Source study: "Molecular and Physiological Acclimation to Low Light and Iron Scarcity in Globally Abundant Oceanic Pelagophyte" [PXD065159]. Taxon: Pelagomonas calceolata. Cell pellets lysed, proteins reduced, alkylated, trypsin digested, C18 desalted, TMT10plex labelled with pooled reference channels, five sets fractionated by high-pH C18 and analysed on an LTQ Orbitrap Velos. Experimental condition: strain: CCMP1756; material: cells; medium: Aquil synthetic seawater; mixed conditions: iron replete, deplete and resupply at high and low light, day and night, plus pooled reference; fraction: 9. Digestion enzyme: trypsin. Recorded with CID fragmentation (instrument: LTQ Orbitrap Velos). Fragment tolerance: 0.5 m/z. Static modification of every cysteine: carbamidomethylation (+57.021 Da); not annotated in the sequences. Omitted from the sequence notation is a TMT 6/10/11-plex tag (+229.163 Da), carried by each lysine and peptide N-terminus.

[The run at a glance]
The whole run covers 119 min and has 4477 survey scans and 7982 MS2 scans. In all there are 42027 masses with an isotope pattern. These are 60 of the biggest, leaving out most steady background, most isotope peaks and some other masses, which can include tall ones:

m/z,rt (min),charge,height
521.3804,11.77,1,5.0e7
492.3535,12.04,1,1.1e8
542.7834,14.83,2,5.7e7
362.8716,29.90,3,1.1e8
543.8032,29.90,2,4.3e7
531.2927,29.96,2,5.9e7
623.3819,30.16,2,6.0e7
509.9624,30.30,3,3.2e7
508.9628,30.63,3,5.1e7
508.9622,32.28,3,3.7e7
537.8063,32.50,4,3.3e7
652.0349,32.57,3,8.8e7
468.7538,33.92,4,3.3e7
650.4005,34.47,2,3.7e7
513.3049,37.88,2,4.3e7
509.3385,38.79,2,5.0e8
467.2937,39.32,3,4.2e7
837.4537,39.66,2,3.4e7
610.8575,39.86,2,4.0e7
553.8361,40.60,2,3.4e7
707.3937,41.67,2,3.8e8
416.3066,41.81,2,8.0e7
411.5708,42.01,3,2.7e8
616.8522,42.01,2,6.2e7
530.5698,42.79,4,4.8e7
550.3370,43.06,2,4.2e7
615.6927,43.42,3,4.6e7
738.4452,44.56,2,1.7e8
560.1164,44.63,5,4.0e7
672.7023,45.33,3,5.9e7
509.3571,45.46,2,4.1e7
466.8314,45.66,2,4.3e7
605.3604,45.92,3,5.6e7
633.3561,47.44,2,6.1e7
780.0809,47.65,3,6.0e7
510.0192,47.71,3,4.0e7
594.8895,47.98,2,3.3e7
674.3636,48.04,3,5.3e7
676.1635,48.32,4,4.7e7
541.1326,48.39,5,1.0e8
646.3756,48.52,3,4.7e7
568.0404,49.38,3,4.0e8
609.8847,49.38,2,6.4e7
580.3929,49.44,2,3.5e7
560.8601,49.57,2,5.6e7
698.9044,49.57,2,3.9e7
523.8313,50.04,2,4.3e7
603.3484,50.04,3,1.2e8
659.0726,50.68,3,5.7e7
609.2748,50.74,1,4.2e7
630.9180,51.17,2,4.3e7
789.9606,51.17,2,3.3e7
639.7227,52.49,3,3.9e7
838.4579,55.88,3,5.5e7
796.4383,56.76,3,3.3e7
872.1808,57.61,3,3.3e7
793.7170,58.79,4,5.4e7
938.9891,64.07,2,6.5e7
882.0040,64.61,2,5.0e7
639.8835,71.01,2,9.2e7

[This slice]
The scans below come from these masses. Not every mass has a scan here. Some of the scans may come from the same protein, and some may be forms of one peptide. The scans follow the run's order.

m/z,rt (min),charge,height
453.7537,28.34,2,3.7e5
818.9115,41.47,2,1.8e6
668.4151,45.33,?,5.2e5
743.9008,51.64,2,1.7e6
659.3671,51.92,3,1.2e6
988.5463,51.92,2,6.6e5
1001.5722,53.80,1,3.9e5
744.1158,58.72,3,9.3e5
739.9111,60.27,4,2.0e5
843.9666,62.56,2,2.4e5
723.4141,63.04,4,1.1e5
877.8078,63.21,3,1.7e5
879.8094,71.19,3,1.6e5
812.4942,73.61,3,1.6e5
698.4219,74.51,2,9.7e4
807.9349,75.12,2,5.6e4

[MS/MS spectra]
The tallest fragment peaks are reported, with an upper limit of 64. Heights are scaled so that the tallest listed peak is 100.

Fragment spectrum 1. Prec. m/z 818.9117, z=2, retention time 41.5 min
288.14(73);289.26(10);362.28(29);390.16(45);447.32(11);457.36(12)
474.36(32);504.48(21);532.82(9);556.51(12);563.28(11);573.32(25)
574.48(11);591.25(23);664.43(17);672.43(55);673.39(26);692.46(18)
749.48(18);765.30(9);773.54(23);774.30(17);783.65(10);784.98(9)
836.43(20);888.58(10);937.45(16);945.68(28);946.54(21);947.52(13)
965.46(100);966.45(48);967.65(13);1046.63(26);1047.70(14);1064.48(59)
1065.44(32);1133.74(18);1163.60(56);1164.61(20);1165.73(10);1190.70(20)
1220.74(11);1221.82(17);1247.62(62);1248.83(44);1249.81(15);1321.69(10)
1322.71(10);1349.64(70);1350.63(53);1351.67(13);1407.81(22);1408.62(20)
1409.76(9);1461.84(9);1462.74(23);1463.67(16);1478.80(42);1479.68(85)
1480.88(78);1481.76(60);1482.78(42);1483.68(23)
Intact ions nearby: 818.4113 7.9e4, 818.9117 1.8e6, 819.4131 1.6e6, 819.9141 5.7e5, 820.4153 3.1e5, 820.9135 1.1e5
Proposed peptide: CGGSTGSEVVGELR
Match probability: 0.99
Labelled peaks: 965.46 (b8), 288.14 (y2), 1349.64 (b12), 1247.62 (y13), 1064.48 (b9), 1163.60 (b10), 672.43 (y6), 1350.63 (b12 isotope), 966.45 (b8 isotope), 390.16 (b1), 474.36 (y4), 1065.44 (b9 isotope), 362.28 (a1), 1046.63 (y10), 673.39 (y6 isotope), 573.32 (y5 or b4-H2O), 1462.74 (b13), 591.25 (b4), 1164.61 (b10 isotope), 836.43 (b7), 1190.70 (y12), 692.46 (b5), 749.48 (b6), 1133.74 (y11), 664.43 (a5), 1463.67 (b13 isotope), 937.45 (a8), 1047.70 (y10 isotope), 1220.74 (b11), 447.32 (b2), 563.28 (a4), 1321.69 (a12), 888.58 (y8)

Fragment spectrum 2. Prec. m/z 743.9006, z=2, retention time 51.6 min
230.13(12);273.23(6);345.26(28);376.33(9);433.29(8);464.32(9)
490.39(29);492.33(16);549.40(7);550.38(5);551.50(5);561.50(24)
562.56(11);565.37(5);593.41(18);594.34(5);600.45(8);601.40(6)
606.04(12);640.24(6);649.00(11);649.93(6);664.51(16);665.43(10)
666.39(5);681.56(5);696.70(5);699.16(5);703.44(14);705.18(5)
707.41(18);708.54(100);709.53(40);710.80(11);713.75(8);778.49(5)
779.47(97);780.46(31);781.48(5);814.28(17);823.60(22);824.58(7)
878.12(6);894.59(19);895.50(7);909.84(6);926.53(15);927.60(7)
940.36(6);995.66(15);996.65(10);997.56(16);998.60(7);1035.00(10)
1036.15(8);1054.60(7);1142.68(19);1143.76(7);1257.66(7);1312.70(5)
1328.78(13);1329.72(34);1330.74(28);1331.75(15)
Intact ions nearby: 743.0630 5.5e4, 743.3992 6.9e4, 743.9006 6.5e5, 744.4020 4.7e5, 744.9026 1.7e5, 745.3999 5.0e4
Proposed peptide: DFTADFAGGK
Match probability: 0.99
Labelled peaks: 708.54 (y5), 779.47 (b5), 709.53 (y5 isotope), 780.46 (b5 isotope), 490.39 (y3), 345.26 (b1), 561.50 (y4), 823.60 (y6), 1142.68 (y9), 894.59 (y7), 593.41 (b3), 997.56 (b7), 664.51 (b4), 492.33 (b2), 926.53 (b6), 995.66 (y8), 562.56 (y4 isotope), 996.65 (y8 isotope), 376.33 (y1), 464.32 (a2), 433.29 (y2), 927.60 (b6 isotope), 1143.76 (y9 isotope), 895.50 (y7 isotope), 824.58 (y6 isotope), 998.60 (b7 isotope), 1054.60 (b8), 594.34 (b3 isotope), 565.37 (a3)

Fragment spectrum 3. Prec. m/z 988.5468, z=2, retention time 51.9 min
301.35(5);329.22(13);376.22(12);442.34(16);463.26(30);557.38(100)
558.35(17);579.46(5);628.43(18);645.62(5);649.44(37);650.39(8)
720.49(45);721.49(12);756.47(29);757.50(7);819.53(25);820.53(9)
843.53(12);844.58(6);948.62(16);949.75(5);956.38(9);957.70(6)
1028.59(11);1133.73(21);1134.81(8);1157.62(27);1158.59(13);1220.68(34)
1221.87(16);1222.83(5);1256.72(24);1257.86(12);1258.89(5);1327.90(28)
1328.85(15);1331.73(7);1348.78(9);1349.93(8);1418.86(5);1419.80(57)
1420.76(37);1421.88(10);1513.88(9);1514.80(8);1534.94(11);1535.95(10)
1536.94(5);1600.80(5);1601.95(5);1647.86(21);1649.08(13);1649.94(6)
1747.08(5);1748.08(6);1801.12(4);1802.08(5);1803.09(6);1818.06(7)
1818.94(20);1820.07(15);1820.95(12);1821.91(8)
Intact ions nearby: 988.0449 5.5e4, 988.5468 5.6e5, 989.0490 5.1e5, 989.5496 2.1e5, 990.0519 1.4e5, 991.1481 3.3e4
Proposed peptide: VLDAQSGQEVAWSK
Match probability: 0.99
Labelled peaks: 557.38 (b3), 1419.80 (y11), 720.49 (y4), 1420.76 (y11 isotope), 649.44 (y3), 1220.68 (y9), 463.26 (y2), 756.47 (b5), 1157.62 (b9), 819.53 (y5), 1256.72 (b10), 1133.73 (y8), 1647.86 (y13), 628.43 (b4), 558.35 (b3 isotope), 948.62 (y6), 442.34 (b2), 1221.87 (y9 isotope), 329.22 (b1), 1158.59 (b9 isotope), 721.49 (y4 isotope), 1257.86 (b10 isotope), 376.22 (y1), 843.53 (b6), 1534.94 (y12), 1028.59 (b8), 1535.95 (y12 isotope), 1348.78 (y10), 1513.88 (b12), 820.53 (y5 isotope), 1134.81 (y8 isotope), 1349.93 (y10 isotope), 650.39 (y3 isotope), 1514.80 (b12 isotope), 757.50 (b5 isotope), 1331.73 (y10-NH3), 844.58 (b6 isotope), 949.75 (y6 isotope), 301.35 (a1), 1600.80 (b13), 1601.95 (b13 isotope)

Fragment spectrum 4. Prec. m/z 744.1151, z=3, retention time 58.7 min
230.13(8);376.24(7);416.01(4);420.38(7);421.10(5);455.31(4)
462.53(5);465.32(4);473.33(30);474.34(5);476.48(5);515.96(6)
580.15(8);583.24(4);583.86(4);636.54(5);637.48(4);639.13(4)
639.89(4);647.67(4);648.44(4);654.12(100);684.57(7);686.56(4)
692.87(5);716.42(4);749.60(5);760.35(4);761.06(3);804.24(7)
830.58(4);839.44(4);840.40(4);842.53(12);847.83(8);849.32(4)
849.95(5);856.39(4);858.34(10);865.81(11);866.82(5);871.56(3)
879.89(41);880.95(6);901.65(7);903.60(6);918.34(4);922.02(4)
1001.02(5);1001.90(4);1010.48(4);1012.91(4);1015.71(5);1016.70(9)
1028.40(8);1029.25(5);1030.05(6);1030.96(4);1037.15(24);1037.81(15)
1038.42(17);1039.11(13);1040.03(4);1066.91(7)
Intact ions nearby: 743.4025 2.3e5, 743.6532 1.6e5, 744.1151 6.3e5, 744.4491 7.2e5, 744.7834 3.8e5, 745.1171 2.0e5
Proposed peptide: no confident match

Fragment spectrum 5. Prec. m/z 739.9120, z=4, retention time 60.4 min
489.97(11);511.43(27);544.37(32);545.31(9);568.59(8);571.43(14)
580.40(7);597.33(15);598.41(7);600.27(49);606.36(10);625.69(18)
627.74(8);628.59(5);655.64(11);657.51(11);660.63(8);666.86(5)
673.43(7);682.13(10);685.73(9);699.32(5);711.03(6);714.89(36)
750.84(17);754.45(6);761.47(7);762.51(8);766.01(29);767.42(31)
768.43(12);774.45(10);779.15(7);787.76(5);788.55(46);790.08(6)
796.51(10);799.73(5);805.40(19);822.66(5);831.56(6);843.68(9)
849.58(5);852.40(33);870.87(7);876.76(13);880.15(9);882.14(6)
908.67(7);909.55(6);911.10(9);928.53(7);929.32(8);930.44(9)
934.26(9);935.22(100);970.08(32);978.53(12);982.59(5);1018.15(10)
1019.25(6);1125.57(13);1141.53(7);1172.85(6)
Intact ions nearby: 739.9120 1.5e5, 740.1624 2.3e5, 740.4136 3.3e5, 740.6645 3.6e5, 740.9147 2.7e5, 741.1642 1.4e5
Proposed peptide: GFSGPVGFYLQM[Oxidation]GGDPSKLPKA
Match probability: 0.99
Labelled peaks: 600.27 (y7^2+ or y13-H2O^3+), 714.89 (y10^2+), 852.40 (y12^2+), 544.37 (y3), 978.53 (b8), 657.51 (y4), 606.36 (y13^3+), 774.45 (b6), 880.15 (b15^2+), 545.31 (y3 isotope), 660.63 (y14^3+), 568.59 (y12^3+), 908.67 (y13^2+), 928.53 (b16^2+), 831.56 (b7), 822.66 (b14^2+)

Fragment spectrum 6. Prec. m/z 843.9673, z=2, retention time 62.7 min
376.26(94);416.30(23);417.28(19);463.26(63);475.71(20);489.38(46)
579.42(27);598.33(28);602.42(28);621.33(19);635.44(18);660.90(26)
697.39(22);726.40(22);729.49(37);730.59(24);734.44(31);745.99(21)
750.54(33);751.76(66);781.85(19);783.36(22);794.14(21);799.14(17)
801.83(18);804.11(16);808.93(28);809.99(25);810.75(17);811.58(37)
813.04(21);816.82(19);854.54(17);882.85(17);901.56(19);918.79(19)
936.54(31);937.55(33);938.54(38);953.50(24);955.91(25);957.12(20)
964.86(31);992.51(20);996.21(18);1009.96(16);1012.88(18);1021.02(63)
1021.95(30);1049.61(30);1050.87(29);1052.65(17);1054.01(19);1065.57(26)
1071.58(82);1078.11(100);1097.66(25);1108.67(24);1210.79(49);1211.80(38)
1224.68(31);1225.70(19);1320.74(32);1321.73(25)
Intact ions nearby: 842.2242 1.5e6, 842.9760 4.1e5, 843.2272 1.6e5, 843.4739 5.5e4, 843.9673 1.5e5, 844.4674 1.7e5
Proposed peptide: WYFQVVGDSK
Match probability: 0.99
Labelled peaks: 376.26 (y1), 463.26 (y2), 1224.68 (b8), 734.44 (y5), 579.42 (b2), 1108.67 (y8), 953.50 (b5), 416.30 (b1), 726.40 (b3), 1225.70 (b8 isotope), 635.44 (y4), 854.54 (b4), 1052.65 (b6)

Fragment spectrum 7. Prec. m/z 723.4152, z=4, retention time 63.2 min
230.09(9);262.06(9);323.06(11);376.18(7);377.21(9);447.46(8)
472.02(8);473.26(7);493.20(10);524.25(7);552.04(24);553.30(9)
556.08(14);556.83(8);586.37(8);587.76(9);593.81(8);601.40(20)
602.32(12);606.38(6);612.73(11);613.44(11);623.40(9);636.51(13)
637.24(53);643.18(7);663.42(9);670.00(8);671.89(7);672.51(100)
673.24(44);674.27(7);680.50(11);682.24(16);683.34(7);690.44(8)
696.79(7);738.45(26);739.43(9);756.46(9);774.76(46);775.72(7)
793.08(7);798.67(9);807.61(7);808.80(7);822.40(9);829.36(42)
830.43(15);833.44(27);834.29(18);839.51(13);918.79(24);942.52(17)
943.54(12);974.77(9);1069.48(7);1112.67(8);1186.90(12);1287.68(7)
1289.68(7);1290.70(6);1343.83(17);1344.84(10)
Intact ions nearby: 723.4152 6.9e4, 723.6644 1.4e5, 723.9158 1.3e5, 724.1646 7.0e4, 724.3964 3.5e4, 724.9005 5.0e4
Proposed peptide: KPAAFEVAAPPGALGLIFESHGPR
Match probability: 0.99
Labelled peaks: 672.51 (b9^2+), 637.24 (b8^2+), 774.76 (y15^2+), 829.36 (y7), 833.44 (b13^2+), 738.45 (b3-NH3), 918.79 (b15^2+), 552.04 (b6^2+), 601.40 (b7^2+), 942.52 (y8), 1343.83 (b9), 682.24 (y6), 830.43 (y7 isotope), 943.54 (y8 isotope), 613.44 (y11^2+), 1344.84 (b9 isotope), 553.30 (y5), 739.43 (b3-NH3 isotope), 472.02 (y8^2+), 1112.67 (y10), 683.34 (y6 isotope)

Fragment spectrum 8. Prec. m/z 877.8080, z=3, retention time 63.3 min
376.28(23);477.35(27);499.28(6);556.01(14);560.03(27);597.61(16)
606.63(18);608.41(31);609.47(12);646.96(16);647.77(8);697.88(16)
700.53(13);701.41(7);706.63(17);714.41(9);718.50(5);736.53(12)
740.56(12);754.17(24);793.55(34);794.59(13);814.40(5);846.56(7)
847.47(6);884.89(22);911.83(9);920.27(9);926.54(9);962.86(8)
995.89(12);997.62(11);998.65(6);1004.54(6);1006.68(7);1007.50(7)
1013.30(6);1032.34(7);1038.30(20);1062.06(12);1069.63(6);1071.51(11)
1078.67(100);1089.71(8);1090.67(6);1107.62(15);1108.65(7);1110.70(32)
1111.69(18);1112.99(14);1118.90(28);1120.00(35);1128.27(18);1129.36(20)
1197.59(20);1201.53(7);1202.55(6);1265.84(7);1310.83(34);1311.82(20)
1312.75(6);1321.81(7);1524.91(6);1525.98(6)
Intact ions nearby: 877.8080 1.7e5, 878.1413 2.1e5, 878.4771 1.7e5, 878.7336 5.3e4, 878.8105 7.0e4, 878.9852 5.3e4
Proposed peptide: LQNDPEAITVTLNEAGQMTK
Match probability: 0.99
Labelled peaks: 1120.00 (b19-H2O^2+), 793.55 (y5), 1310.83 (b10), 1110.70 (b8), 608.41 (y3), 477.35 (y2), 754.17 (b12-H2O^2+), 376.28 (y1), 884.89 (b14^2+), 1311.82 (b10 isotope), 1111.69 (b8 isotope), 706.63 (b11^2+), 646.96 (b10-H2O^2+), 1107.62 (y8), 556.01 (b8^2+), 700.53 (b4), 794.59 (y5 isotope), 609.47 (y3 isotope), 736.53 (y4), 997.62 (b7), 926.54 (b6), 920.27 (b15^2+), 846.56 (y6-H2O), 1108.65 (y8 isotope), 1321.81 (y10), 701.41 (b4 isotope), 1524.91 (b12), 499.28 (b7^2+), 1525.98 (b12 isotope), 998.65 (b7 isotope), 718.50 (y4-H2O)

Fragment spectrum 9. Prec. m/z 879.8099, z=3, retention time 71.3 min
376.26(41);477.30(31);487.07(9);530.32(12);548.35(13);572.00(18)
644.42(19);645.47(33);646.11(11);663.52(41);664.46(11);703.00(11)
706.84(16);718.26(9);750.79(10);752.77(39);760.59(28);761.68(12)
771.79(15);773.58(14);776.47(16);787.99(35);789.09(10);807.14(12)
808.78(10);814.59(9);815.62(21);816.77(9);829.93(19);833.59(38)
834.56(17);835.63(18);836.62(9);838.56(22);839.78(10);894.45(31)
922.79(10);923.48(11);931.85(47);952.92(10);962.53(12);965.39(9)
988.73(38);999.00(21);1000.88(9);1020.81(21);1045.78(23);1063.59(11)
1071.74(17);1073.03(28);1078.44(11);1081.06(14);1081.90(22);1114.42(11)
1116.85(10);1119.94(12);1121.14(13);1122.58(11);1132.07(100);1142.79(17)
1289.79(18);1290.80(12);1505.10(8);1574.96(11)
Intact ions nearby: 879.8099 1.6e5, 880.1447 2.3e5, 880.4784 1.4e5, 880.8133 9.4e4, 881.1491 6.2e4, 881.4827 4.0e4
Proposed peptide: FVANVDPVAFDVATEGLDATK
Match probability: 0.99
Labelled peaks: 1132.07 (b20^2+), 931.85 (b16^2+), 663.52 (y4), 376.26 (y1), 752.77 (b12^2+), 833.59 (y6), 787.99 (b13^2+), 645.47 (b10^2+), 477.30 (y2), 760.59 (b5), 1045.78 (b18^2+), 1081.90 (y19^2+), 838.56 (b14^2+), 815.62 (y6-H2O), 644.42 (b4-NH3), 1289.79 (b10), 1071.74 (b8), 834.56 (y6 isotope), 1142.79 (b9), 776.47 (y5), 1081.06 (b19^2+), 548.35 (y3), 761.68 (b5 isotope), 962.53 (y7), 1290.80 (b10 isotope), 703.00 (b11^2+), 1063.59 (y8), 1574.96 (b13), 664.46 (y4 isotope), 922.79 (b16-H2O^2+), 816.77 (y6-H2O isotope)

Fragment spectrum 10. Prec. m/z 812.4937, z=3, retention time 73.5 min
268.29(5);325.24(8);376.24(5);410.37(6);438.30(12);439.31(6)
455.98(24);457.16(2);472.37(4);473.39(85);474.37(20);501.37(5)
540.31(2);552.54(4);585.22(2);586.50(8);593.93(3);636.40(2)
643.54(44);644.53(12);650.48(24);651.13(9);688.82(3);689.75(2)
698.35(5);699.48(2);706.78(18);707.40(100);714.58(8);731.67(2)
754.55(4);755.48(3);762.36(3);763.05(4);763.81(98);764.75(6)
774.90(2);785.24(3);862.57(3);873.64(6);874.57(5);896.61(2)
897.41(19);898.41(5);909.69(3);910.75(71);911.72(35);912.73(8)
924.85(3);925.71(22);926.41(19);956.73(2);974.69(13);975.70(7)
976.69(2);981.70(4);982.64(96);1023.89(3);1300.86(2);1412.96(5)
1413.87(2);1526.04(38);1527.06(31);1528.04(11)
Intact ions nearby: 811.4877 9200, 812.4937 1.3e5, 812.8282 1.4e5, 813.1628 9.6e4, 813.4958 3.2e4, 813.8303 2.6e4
Proposed peptide: SAIGPFATPDLLIPVAGLPK
Match probability: 0.99
Labelled peaks: 763.81 (b13^2+), 473.39 (y2), 910.75 (y7), 643.54 (y4), 1526.04 (b13), 911.72 (y7 isotope), 1527.06 (b13 isotope), 455.98 (y7^2+), 650.48 (b11^2+), 925.71 (b17^2+), 474.37 (y2 isotope), 897.41 (b16^2+), 706.78 (b12^2+), 974.69 (b8), 644.53 (y4 isotope), 586.50 (y3), 714.58 (y5), 975.70 (b8 isotope), 873.64 (b7), 501.37 (b3), 376.24 (y1), 1412.96 (b12), 754.55 (b13-H2O^2+), 593.93 (b10^2+), 1023.89 (y8), 731.67 (y12^2+), 1413.87 (b12 isotope), 956.73 (b8-H2O)

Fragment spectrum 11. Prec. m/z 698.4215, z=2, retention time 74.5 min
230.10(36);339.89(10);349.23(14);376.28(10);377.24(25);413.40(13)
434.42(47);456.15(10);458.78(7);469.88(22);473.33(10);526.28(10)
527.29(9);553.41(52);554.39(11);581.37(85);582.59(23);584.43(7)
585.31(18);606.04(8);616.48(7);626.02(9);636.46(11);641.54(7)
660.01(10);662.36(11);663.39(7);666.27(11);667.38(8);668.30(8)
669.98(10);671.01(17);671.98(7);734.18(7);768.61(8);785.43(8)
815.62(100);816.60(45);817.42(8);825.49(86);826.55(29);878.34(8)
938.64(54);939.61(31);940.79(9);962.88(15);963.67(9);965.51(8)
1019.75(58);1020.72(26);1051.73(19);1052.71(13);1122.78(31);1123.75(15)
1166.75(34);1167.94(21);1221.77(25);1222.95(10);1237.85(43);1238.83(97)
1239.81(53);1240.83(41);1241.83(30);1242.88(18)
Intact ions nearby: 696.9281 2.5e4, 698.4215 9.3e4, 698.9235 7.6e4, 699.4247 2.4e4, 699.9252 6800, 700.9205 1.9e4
Proposed peptide: FGFPFILAVR
Match probability: 0.99
Labelled peaks: 815.62 (y7), 825.49 (b5), 581.37 (b3), 1019.75 (y9), 938.64 (b6), 553.41 (a3), 434.42 (b2), 816.60 (y7 isotope), 1122.78 (b8), 939.61 (b6 isotope), 826.55 (b5 isotope), 1020.72 (y9 isotope), 377.24 (b1), 1221.77 (b9), 1051.73 (b7), 1123.75 (b8 isotope), 349.23 (a1), 1052.71 (b7 isotope), 1222.95 (b9 isotope)

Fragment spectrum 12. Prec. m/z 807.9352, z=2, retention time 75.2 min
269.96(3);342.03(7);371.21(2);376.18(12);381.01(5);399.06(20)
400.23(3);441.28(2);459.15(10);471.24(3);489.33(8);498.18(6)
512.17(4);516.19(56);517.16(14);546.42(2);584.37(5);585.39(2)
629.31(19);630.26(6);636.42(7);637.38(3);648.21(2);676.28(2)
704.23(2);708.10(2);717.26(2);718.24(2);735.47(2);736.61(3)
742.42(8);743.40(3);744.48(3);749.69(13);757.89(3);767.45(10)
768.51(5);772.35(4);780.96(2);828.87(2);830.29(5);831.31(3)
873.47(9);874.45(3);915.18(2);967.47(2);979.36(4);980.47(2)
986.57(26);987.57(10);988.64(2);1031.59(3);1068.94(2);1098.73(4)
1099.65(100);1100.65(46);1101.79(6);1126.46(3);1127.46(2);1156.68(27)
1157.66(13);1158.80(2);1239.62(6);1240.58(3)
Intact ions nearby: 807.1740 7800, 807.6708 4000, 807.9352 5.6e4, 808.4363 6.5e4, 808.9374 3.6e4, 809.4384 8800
Proposed peptide: GALLCELLGPDEV
Match probability: 0.99
Labelled peaks: 1099.65 (b8), 516.19 (y5), 1100.65 (b8 isotope), 1156.68 (b9), 986.57 (b7), 629.31 (y6), 517.16 (y5 isotope), 1157.66 (b9 isotope), 459.15 (y4), 987.57 (b7 isotope), 873.47 (b6), 742.42 (y7), 498.18 (y5-H2O), 630.26 (y6 isotope), 1239.62 (y11-H2O), 584.37 (b4), 874.45 (b6 isotope), 1031.59 (y9), 744.48 (b5), 471.24 (b3), 1126.46 (y10-H2O), 1240.58 (y11-H2O isotope), 743.40 (y7 isotope), 1127.46 (y10-H2O isotope), 441.28 (y4-H2O), 585.39 (b4 isotope)

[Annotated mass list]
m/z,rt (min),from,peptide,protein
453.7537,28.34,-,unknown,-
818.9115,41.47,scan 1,CGGSTGSEVVGELR,PDZ domain-containing protein (A0A7S3ZQS4)
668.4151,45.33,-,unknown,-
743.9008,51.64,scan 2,DFTADFAGGK,Uncharacterized protein (A0A8J2SZV4)
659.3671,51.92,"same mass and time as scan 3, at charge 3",VLDAQSGQEVAWSK,Acetyl-coenzyme A synthetase (A0A7S4E786)
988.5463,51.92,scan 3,VLDAQSGQEVAWSK,Acetyl-coenzyme A synthetase (A0A7S4E786)
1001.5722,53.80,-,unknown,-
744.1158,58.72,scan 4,unknown,-
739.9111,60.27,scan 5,GFSGPVGFYLQM[Oxidation]GGDPSKLPKA,Uncharacterized protein (A0A8J2SZV4)
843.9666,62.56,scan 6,WYFQVVGDSK,Acetyl-coenzyme A synthetase (A0A7S4E786)
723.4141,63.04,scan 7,KPAAFEVAAPPGALGLIFESHGPR,PDZ domain-containing protein (A0A7S3ZQS4)
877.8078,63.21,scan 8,LQNDPEAITVTLNEAGQMTK,Uncharacterized protein (A0A8J2SZV4)
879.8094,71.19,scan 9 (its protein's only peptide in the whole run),FVANVDPVAFDVATEGLDATK,Glucose-6-phosphate isomerase (A0A7S4EAS2) (rests on one peptide)
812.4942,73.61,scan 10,SAIGPFATPDLLIPVAGLPK,Acetyl-coenzyme A synthetase (A0A7S4E786)
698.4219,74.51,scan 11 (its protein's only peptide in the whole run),FGFPFILAVR,Parahox neighbor (A0A7S4A578) (rests on one peptide)
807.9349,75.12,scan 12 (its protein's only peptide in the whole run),GALLCELLGPDEV,Uncharacterized protein (A0A8J2X1U9) (rests on one peptide)

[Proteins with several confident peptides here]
- Scans 1 and 7: 2 peptides of PDZ domain-containing protein (PCAL00307_LOCUS6200, A0A7S3ZQS4). These scans cover residues 82-95 and 109-132 of its 187 residues.
- Scans 2, 5 and 8: 3 peptides of Uncharacterized protein (PECAL_5P14700, A0A8J2SZV4). These scans cover residues 51-60, 133-152 and 163-184 of its 184 residues.
- Scans 3, 6 and 10: 3 peptides of Acetyl-coenzyme A synthetase (PCAL00307_LOCUS9557, A0A7S4E786). These scans cover residues 396-405, 447-460 and 589-608 of its 656 residues.